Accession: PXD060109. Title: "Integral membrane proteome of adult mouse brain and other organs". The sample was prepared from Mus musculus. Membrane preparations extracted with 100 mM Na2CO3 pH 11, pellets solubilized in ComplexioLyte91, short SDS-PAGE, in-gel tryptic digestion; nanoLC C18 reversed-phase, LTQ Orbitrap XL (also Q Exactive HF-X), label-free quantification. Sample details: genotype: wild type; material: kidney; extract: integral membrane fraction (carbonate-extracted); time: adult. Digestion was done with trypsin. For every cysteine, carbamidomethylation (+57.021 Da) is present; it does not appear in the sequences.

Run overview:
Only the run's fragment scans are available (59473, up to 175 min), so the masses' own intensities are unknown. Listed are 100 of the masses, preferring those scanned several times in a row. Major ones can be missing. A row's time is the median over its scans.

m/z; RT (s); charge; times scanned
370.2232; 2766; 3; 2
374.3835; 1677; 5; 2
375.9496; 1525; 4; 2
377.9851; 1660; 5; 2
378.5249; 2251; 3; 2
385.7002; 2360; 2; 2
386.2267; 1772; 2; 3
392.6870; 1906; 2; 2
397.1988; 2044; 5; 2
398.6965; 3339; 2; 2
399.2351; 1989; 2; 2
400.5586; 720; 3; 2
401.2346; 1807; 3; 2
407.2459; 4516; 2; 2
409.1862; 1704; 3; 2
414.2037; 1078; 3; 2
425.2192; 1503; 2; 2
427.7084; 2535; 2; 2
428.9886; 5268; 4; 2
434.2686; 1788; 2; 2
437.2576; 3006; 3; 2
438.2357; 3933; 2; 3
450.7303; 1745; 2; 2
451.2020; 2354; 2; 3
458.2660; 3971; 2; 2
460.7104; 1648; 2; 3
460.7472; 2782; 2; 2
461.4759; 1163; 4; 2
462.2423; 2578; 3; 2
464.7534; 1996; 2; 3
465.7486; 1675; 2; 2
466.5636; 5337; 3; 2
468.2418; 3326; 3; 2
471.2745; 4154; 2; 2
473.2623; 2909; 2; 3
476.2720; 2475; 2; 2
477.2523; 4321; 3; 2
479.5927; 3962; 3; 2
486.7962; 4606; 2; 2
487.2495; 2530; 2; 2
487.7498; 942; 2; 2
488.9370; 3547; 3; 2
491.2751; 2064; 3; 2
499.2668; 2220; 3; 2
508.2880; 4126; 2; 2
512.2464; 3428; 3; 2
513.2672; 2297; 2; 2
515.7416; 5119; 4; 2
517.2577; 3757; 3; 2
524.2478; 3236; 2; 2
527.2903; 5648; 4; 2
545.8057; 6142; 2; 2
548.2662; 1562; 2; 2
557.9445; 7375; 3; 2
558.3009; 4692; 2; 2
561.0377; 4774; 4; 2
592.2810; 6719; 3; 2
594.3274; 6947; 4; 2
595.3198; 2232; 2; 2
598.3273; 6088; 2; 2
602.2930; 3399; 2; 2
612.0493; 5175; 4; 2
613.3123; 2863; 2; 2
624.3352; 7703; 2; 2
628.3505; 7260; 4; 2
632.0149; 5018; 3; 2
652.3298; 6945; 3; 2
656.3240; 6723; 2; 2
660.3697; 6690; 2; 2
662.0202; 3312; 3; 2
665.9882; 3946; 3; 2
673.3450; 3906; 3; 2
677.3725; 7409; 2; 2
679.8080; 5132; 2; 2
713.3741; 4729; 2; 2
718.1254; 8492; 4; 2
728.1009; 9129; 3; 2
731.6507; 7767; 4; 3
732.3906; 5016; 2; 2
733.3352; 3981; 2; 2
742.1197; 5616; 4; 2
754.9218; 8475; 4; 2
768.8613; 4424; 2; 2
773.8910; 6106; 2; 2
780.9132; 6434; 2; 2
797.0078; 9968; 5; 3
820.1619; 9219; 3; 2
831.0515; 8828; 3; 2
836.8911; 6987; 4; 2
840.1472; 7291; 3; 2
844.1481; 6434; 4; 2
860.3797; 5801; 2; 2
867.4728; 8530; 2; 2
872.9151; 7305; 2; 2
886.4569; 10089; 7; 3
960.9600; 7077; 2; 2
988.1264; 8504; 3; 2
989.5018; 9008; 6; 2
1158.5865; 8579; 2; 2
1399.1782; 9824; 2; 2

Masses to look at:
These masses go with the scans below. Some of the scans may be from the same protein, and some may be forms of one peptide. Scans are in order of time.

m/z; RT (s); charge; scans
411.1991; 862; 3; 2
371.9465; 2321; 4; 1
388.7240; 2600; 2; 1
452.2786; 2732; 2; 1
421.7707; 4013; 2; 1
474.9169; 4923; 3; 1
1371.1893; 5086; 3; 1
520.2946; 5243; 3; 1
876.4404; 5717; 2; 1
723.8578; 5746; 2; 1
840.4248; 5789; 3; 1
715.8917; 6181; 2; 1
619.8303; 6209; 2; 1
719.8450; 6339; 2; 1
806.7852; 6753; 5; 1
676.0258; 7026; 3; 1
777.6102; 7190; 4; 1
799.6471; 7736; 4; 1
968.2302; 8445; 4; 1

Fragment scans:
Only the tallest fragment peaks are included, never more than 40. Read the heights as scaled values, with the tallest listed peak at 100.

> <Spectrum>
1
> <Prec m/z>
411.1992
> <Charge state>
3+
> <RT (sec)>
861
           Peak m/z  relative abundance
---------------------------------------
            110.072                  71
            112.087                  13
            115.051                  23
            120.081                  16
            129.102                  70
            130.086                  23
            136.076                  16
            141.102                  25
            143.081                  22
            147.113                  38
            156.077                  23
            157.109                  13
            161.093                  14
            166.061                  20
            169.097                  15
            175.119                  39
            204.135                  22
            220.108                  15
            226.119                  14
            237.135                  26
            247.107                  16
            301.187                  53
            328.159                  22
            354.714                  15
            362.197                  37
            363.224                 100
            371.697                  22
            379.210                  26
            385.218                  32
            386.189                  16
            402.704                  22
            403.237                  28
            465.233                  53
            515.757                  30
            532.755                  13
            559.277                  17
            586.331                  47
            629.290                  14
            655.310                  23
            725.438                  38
Leading candidate: GGSTCSRPQPGK (99%)
Annotation:
147.113 → y1
204.135 → y2
301.187 → y3
385.218 → y7(2+)
465.233 → y8(2+)
515.757 → y9(2+)
559.277 → y10(2+)
115.051 → b2
129.102 → y1-H2O
130.086 → y1-NH3
112.087 → imm R-NH3

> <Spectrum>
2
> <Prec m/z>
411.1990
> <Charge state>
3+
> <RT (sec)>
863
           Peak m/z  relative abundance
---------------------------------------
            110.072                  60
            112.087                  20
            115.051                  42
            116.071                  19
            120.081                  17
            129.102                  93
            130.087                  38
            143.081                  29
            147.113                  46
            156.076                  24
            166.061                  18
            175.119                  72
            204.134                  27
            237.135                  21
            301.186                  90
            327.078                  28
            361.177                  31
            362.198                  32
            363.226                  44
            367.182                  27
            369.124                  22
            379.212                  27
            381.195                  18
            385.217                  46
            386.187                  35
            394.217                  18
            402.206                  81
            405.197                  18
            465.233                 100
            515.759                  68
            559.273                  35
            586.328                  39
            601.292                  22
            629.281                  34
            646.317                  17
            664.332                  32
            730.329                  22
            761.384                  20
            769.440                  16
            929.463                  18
Same precursor as scan 1 and at about the same time. The peaks in common include that scan's b2, y1, y2, y3, y7(2+), y8(2+), y9(2+) and y10(2+).
Leading candidate: GGSTCSRPQPGK (99%)
Annotation:
147.113 → y1
204.134 → y2
301.186 → y3
769.440 → y7
385.217 → y7(2+)
929.463 → y8
465.233 → y8(2+)
515.759 → y9(2+)
559.273 → y10(2+)
115.051 → b2
129.102 → y1-H2O
130.087 → y1-NH3
405.197 → p-H2O(3+)
112.087 → imm R-NH3

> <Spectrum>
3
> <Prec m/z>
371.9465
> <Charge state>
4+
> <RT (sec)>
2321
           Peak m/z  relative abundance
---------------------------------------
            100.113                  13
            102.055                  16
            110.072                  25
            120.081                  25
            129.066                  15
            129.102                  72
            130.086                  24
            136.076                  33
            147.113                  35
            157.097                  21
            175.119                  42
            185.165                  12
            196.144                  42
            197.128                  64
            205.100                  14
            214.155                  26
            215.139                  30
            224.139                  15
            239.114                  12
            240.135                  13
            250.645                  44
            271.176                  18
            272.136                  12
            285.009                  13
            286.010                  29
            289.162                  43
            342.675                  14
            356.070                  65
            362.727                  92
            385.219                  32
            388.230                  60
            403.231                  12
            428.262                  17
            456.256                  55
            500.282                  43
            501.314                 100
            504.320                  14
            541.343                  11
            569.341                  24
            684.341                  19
Leading candidate: LRDALTMSHNAQK (90%)
Annotation:
147.113 → y1
684.341 → y6
342.675 → y6(2+)
385.219 → b3
456.256 → b4
569.341 → b5
129.102 → y1-H2O
130.086 → y1-NH3
428.262 → a4
541.343 → a5
110.072 → imm H

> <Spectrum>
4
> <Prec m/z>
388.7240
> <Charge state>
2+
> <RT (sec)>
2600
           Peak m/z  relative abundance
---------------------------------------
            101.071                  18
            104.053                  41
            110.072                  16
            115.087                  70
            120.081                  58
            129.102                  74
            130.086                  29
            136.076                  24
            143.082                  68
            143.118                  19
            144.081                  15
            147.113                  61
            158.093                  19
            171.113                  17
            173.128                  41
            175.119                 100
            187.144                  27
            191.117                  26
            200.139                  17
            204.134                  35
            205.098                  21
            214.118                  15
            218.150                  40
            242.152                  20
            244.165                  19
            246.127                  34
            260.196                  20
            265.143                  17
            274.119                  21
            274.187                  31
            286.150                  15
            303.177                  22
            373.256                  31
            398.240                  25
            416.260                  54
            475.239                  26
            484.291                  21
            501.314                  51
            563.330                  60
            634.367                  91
Leading candidate: AAAFIQR (99%)
Annotation:
175.119 → y1
303.177 → y2
416.260 → y3
563.330 → y4
634.367 → y5
143.082 → b2
214.118 → b3
158.093 → y1-NH3
286.150 → y2-NH3
115.087 → a2
101.071 → imm Q
120.081 → imm F

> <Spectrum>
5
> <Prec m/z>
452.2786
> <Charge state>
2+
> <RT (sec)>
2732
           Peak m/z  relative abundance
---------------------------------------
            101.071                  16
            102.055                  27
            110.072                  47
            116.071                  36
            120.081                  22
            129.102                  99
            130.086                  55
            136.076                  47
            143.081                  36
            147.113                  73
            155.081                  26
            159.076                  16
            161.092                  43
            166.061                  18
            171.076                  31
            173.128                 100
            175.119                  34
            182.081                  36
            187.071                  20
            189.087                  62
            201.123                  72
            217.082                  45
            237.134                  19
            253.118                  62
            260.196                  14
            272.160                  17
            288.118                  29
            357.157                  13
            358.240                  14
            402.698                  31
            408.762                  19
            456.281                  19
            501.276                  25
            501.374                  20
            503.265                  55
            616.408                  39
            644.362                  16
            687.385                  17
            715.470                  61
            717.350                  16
Leading candidate: STVDKLIK (99%)
Annotation:
147.113 → y1
260.196 → y2
501.374 → y4
616.408 → y5
715.470 → y6
358.240 → y6(2+)
408.762 → y7(2+)
189.087 → b2
644.362 → b6
129.102 → y1-H2O
130.086 → y1-NH3
171.076 → b2-H2O
161.092 → a2
456.281 → internal VDKL

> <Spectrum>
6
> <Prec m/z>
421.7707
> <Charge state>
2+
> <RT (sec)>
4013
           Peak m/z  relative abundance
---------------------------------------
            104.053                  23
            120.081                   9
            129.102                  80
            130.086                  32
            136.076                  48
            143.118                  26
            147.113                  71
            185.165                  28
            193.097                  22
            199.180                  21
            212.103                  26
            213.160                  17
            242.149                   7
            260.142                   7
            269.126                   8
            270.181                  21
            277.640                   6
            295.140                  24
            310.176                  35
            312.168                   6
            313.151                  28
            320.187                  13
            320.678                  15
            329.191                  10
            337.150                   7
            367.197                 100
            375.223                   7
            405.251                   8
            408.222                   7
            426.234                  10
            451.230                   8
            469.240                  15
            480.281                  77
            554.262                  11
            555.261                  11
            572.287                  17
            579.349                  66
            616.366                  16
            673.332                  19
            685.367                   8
Leading candidate: LIIQLDK (45%); or LILQVEK (15%)
Annotation (best match):
147.113 → y1
375.223 → y3
616.366 → y5
129.102 → y1-H2O
130.086 → y1-NH3
199.180 → a2
Likely also present: MKPNTLVIGYK (3+, m/z 421.91): b2 260.142, y2 310.176, y3 367.197, y4 480.281, b5 572.287, y5 579.349, b6 685.367

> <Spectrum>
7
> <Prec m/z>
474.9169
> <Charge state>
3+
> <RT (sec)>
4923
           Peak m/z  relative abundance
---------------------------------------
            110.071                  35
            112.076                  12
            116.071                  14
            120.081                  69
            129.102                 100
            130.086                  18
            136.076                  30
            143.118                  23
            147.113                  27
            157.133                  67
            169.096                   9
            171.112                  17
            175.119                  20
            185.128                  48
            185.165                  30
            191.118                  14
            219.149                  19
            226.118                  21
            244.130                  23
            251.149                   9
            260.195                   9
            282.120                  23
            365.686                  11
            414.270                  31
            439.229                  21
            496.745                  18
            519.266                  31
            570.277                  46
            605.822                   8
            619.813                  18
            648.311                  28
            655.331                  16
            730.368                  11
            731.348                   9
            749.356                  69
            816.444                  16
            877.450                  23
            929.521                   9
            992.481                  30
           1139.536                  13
Leading candidate: LAVFDKTEGTWR (99%)
Annotation:
175.119 → y1
519.266 → y4
648.311 → y5
749.356 → y6
877.450 → y7
439.229 → y7(2+)
992.481 → y8
496.745 → y8(2+)
1139.536 → y9
570.277 → y9(2+)
619.813 → y10(2+)
655.331 → y11(2+)
185.128 → b2
731.348 → y6-H2O
157.133 → a2
143.118 → internal AV-CO
171.112 → internal AV
244.130 → internal DK
120.081 → imm F

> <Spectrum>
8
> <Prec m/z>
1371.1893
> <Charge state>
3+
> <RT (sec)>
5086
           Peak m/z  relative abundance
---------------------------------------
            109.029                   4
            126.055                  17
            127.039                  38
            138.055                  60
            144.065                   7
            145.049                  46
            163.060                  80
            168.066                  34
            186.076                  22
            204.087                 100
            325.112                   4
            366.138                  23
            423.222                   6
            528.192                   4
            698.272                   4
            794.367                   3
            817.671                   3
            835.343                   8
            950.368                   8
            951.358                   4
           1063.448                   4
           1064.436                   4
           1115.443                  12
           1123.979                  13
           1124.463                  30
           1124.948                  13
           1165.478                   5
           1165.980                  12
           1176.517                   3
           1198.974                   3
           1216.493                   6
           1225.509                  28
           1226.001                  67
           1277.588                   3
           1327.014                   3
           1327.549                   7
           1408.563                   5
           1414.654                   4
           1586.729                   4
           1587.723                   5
Leading candidate: unknown

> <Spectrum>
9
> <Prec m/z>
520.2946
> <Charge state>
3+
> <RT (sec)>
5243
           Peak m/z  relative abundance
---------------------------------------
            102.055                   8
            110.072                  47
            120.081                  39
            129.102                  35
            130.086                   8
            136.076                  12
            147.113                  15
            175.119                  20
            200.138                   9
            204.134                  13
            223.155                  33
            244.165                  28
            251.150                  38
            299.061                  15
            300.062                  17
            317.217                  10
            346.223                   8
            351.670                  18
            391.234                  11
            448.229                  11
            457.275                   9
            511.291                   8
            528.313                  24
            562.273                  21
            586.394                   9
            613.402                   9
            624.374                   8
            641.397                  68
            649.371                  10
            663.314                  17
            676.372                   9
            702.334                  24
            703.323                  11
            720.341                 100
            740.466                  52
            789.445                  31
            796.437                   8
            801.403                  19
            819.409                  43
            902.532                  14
Leading candidate: KTNLALVVGTNSWR (99%)
Annotation:
175.119 → y1
448.229 → y3
562.273 → y4
663.314 → y5
720.341 → y6
819.409 → y7
457.275 → b4
528.313 → b5
641.397 → b6
740.466 → b7
702.334 → y6-H2O
351.670 → y6-H2O(2+)
801.403 → y7-H2O
511.291 → b5-NH3
624.374 → b6-NH3
613.402 → a6

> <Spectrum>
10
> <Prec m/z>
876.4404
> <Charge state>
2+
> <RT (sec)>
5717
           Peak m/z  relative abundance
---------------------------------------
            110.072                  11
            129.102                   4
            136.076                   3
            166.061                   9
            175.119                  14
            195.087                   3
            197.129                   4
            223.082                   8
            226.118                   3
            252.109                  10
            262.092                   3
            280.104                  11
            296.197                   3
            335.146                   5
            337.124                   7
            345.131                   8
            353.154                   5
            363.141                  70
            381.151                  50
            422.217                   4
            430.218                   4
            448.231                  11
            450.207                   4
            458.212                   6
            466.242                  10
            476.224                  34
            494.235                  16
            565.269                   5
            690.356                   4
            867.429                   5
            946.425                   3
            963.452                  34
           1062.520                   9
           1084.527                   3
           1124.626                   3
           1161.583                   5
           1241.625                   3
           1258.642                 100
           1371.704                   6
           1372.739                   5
Leading candidate: (fo)-HGGTIPVVPTAEFQDR (90%)
Annotation:
175.119 → y1
565.269 → y4
963.452 → y8
1062.520 → y9
1161.583 → y10
1258.642 → y11
166.061 → b1
223.082 → b2
280.104 → b3
381.151 → b4
494.235 → b5
690.356 → b7
946.425 → y8-NH3
1241.625 → y11-NH3
262.092 → b3-H2O
363.141 → b4-H2O
476.224 → b5-H2O
195.087 → a2
252.109 → a3
353.154 → a4
466.242 → a5
867.429 → p-H2O(2+)
197.129 → internal PV
296.197 → internal PVV
110.072 → imm H

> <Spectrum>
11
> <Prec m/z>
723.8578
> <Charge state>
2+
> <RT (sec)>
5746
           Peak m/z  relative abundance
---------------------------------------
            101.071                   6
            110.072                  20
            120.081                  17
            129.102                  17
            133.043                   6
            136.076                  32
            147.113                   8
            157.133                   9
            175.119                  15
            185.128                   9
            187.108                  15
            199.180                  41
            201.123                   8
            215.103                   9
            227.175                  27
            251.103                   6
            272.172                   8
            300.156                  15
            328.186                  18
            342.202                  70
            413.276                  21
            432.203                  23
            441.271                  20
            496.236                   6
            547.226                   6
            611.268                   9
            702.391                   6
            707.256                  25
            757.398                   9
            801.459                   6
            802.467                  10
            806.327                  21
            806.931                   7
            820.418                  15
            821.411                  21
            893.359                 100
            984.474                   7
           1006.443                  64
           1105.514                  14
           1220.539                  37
Leading candidate: LLDVISVCDCPR (99%)
Annotation:
175.119 → y1
272.172 → y2
432.203 → y3
547.226 → y4
707.256 → y5
806.327 → y6
893.359 → y7
1006.443 → y8
1105.514 → y9
1220.539 → y10
227.175 → b2
342.202 → b3
441.271 → b4
199.180 → a2
413.276 → a4
187.108 → internal SV
201.123 → internal IS
215.103 → internal DV
328.186 → internal LDV
133.043 → imm C(cam)

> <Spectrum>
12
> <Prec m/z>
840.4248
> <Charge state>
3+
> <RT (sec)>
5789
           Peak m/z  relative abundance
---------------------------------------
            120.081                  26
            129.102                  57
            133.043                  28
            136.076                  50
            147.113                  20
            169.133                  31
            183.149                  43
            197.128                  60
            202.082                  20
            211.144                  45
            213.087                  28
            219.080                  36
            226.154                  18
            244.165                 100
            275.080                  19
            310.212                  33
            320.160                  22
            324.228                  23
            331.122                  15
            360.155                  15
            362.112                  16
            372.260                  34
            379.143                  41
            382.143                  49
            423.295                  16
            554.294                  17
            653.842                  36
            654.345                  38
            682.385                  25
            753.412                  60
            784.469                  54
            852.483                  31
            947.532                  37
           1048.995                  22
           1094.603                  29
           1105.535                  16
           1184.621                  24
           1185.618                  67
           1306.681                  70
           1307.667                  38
Leading candidate: VPIISNEVCNSPDFYGNQIKPK (99%)
Annotation:
147.113 → y1
244.165 → y2
372.260 → y3
784.469 → y7
947.532 → y8
1094.603 → y9
1306.681 → y11
653.842 → y11(2+)
1048.995 → y18(2+)
1105.535 → y19(2+)
197.128 → b2
310.212 → b3
423.295 → b4
753.412 → b7
852.483 → b8
129.102 → y1-H2O
226.154 → y2-H2O
169.133 → a2
183.149 → internal PI-CO
202.082 → internal SN
211.144 → internal PI
213.087 → internal PD
275.080 → internal CN
324.228 → internal PII
331.122 → internal SNE
360.155 → internal PDF
362.112 → internal CNS
654.345 → internal PIISNE
120.081 → imm F
133.043 → imm C(cam)
136.076 → imm Y

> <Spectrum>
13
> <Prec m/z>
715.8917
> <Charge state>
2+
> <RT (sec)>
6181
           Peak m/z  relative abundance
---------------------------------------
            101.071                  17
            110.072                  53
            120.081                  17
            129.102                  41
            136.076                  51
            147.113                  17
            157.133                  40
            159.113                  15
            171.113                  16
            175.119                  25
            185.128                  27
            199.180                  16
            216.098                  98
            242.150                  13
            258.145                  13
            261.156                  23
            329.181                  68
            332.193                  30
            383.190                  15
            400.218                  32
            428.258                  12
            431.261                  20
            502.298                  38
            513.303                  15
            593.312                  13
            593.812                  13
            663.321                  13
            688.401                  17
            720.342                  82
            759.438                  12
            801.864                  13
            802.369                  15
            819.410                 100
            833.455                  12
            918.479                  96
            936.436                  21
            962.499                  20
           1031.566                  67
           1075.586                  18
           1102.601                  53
Compared with scan 9, this peptide measures about 128.09 Da lighter. Recurring here: that scan's y1, y5, y6 and y7. Shifted by that mass: that scan's b4 to 329.181 (b3 here), b5 to 400.218 (b4 here), b6 to 513.303 (b5 here).
Leading candidate: TNLALVVGTNSWR (99%)
Annotation:
175.119 → y1
663.321 → y5
720.342 → y6
819.410 → y7
918.479 → y8
1031.566 → y9
1102.601 → y10
216.098 → b2
329.181 → b3
400.218 → b4
513.303 → b5
383.190 → b4-NH3
157.133 → internal LA-CO
185.128 → internal LA
258.145 → internal VGT

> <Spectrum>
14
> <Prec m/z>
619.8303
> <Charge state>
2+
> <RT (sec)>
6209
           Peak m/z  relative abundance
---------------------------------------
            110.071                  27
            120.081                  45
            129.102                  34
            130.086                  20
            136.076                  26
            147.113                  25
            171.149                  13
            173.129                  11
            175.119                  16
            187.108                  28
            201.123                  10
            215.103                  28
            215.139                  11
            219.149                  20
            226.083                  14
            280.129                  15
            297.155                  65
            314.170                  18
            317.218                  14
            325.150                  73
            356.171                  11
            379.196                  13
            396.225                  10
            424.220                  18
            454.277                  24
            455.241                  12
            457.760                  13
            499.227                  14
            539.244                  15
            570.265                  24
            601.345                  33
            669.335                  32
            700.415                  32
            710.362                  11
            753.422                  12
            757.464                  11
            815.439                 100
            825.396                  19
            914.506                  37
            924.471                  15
Leading candidate: (pyro)-QNVVDVFHAVK (99%)
Annotation:
147.113 → y1
317.218 → y3
454.277 → y4
601.345 → y5
700.415 → y6
815.439 → y7
914.506 → y8
457.760 → y8(2+)
226.083 → b2
325.150 → b3
424.220 → b4
539.244 → b5
129.102 → y1-H2O
130.086 → y1-NH3
297.155 → a3
396.225 → a4
187.108 → internal VD-CO
215.103 → internal VD
314.170 → internal VVD
356.171 → internal FHA
455.241 → internal VFHA
499.227 → internal DVFH
110.071 → imm H
120.081 → imm F

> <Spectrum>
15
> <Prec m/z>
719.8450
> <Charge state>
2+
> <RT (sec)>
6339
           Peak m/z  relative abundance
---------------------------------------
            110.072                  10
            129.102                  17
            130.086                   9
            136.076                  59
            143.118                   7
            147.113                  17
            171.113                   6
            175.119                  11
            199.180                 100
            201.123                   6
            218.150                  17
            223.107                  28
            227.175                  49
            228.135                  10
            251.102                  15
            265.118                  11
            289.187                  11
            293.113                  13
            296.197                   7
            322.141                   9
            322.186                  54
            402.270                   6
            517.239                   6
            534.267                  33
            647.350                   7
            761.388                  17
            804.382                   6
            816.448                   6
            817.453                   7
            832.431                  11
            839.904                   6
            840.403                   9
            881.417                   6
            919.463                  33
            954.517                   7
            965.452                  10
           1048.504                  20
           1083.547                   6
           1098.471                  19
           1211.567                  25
Leading candidate: VAGLGCEEMGFLR (90%)
Annotation:
175.119 → y1
881.417 → y7
1098.471 → y9
171.113 → b2
228.135 → b3
143.118 → a2

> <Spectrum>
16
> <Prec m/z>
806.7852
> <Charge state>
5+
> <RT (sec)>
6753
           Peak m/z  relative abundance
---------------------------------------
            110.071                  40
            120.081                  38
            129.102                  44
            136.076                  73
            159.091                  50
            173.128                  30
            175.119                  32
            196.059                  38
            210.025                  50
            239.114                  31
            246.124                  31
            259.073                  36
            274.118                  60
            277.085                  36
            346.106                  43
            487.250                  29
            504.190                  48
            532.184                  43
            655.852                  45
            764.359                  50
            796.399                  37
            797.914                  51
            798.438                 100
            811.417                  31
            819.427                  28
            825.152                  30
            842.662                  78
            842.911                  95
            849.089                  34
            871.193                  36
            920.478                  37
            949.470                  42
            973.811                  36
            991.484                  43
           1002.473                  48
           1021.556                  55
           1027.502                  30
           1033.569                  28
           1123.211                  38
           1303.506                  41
Leading candidate: EM(ox)SWIADTYASTIGHYDINAHACVTGKPISQGGIHGR (90%)
Annotation:
175.119 → y1
811.417 → y8
1021.556 → y10
819.427 → y16(2+)
849.089 → y24(3+)
920.478 → y26(3+)
949.470 → y27(3+)
1027.502 → y29(3+)
1123.211 → y32(3+)
277.085 → b2
259.073 → b2-H2O
346.106 → b3-H2O
532.184 → b4-H2O
110.071 → imm H
136.076 → imm Y
159.091 → imm W

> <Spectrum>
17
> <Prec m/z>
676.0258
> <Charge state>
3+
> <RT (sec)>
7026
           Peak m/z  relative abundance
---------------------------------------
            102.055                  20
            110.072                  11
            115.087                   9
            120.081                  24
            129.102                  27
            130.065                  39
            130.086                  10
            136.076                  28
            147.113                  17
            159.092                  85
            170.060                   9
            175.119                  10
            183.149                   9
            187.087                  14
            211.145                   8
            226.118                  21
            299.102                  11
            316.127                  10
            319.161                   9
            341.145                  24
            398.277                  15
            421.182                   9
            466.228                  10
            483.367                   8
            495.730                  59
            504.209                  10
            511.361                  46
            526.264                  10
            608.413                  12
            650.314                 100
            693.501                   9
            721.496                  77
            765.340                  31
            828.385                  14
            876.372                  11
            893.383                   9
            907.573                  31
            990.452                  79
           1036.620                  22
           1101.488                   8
Leading candidate: KGVILPIWEPQDPSFGDK (99%)
Annotation:
147.113 → y1
319.161 → y3
466.228 → y4
650.314 → y6
765.340 → y7
990.452 → y9
495.730 → y9(2+)
398.277 → b4
511.361 → b5
608.413 → b6
721.496 → b7
907.573 → b8
1036.620 → b9
129.102 → y1-H2O
130.086 → y1-NH3
876.372 → y8-NH3
1101.488 → y10-H2O
483.367 → a5
693.501 → a7
183.149 → internal LP-CO
211.145 → internal LP
226.118 → internal PQ
316.127 → internal WE
341.145 → internal PQD
504.209 → internal PSFGD
526.264 → internal PIWE
102.055 → imm E
120.081 → imm F
159.092 → imm W

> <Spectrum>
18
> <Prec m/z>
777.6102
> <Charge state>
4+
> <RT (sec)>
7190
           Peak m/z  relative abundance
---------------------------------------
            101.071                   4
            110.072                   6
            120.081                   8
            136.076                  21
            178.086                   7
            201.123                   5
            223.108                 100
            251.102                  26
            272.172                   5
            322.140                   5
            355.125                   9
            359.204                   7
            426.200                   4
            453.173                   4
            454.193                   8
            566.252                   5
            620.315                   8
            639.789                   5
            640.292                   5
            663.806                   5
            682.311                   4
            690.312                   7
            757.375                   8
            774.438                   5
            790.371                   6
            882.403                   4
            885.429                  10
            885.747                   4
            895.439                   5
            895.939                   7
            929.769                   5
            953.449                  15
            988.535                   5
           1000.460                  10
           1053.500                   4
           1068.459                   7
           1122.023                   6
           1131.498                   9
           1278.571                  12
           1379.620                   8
Leading candidate: SYADQSTLHAEDPLSLTFMDQHNFSPR (99%)
Annotation:
272.172 → y2
359.204 → y3
620.315 → y5
757.375 → y6
885.429 → y7
1000.460 → y8
1131.498 → y9
566.252 → y9(2+)
1278.571 → y10
639.789 → y10(2+)
1379.620 → y11
690.312 → y11(2+)
790.371 → y13(2+)
895.439 → y15(2+)
251.102 → b2
322.140 → b3
223.108 → a2
201.123 → internal LS
453.173 → internal HAED
101.071 → imm Q
110.072 → imm H
120.081 → imm F
136.076 → imm Y
640.292 → y10(2+)+i
895.939 → y15(2+)+i

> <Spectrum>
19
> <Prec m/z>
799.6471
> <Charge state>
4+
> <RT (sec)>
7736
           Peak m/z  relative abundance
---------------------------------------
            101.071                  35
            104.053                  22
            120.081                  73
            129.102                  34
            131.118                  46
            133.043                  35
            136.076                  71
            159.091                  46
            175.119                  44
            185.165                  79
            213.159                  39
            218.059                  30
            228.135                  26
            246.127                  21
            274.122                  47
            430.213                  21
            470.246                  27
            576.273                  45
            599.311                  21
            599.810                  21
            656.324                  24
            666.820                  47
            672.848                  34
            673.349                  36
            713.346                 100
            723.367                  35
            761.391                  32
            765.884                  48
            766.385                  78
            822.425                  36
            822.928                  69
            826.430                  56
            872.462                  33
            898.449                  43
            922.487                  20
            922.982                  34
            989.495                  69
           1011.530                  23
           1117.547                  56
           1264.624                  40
Leading candidate: ICNLTRPQEGYLMVQQFQYLGWASHR (90%)
Annotation:
175.119 → y1
470.246 → y4
656.324 → y5
713.346 → y6
826.430 → y7
989.495 → y8
1117.547 → y9
1264.624 → y10
274.122 → b2
666.820 → b11(2+)
723.367 → b12(2+)
246.127 → a2
228.135 → internal NL
101.071 → imm Q
104.053 → imm M
120.081 → imm F
133.043 → imm C(cam)
136.076 → imm Y
159.091 → imm W

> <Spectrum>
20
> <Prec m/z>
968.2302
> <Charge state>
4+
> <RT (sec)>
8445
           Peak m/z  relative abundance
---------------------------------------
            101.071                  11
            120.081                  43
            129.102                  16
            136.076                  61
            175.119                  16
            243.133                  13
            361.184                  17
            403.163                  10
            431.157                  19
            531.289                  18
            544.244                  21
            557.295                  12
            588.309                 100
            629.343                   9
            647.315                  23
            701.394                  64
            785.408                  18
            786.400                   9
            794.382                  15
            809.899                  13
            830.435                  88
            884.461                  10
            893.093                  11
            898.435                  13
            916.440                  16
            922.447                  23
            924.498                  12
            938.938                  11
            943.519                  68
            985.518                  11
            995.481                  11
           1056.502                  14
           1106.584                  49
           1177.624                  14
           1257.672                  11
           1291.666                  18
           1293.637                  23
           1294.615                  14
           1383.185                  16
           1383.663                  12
Leading candidate: CATILLQGKEQPLDEEM(ox)KEAFQNAYLELGGLGER as its M+3 isotope (70%); or CATILLQGKEQP(ox)LDEEMKEAFQNAYLELGGLGER as its M+3 isotope (20%)
Annotation (best match):
175.119 → y1
361.184 → y3
531.289 → y5
588.309 → y6
701.394 → y7
830.435 → y8
943.519 → y9
1106.584 → y10
1177.624 → y11
1291.666 → y12
243.133 → internal LE
101.071 → imm Q
120.081 → imm F
136.076 → imm Y

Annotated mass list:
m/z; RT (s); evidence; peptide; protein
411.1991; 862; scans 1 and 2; GGSTCSRPQPGK; Hpn
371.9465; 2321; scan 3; LRDALTMSHNAQK; Tmem177
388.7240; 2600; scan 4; AAAFIQR; Tmem177
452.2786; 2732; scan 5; STVDKLIK; Slc8a1 (or a close relative)
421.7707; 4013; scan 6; LIIQLDK (only a guess); -
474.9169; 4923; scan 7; LAVFDKTEGTWR; Hpn
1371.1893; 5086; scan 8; not assigned; -
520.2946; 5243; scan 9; KTNLALVVGTNSWR; Slc8a1
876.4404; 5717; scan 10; (fo)-HGGTIPVVPTAEFQDR; Glud1
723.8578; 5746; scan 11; LLDVISVCDCPR; Hpn
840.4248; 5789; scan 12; VPIISNEVCNSPDFYGNQIKPK; Hpn
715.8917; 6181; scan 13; TNLALVVGTNSWR; Slc8a1
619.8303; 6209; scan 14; (pyro)-QNVVDVFHAVK; Ptprk
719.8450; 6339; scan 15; VAGLGCEEMGFLR; Hpn
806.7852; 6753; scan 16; EM(ox)SWIADTYASTIGHYDINAHACVTGKPISQGGIHGR; Glud1
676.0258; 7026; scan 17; KGVILPIWEPQDPSFGDK; Slc8a1
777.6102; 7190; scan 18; SYADQSTLHAEDPLSLTFMDQHNFSPR; Ptprk
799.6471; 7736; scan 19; ICNLTRPQEGYLMVQQFQYLGWASHR; Ptprk
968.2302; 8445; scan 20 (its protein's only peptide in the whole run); CATILLQGKEQPLDEEM(ox)KEAFQNAYLELGGLGER as its M+3 isotope (site uncertain); Atp1a3 (rests on one peptide)

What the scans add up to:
- Scans 1, 2, 7, 11, 12 and 15: 5 peptides of Serine protease hepsin (Hpn, O35453). These scans cover residues 13-24, 82-93, 104-116, 150-161 and 333-354 of its 436 residues.
- Scans 3 and 4: 2 peptides of Transmembrane protein 177 (Tmem177, Q8BPE4). These scans cover residues 8-14 and 139-151 of its 311 residues.
- Scans 5, 9, 13 and 17: 4 peptides of Sodium/calcium exchanger 1 (Slc8a1, P70414). These scans cover residues 54-71 and 721-742 of its 970 residues. 1 of the peptides could also come from a close relative.
- Scans 10 and 16: 2 peptides of Glutamate dehydrogenase 1, mitochondrial (Glud1, P26443). These scans cover residues 232-268 and 481-496 of its 558 residues.
- Scans 14, 18 and 19: 3 peptides of Receptor-type tyrosine-protein phosphatase kappa (Ptprk, P35822). These scans cover residues 804-830, 1335-1360 and 1417-1427 of its 1457 residues.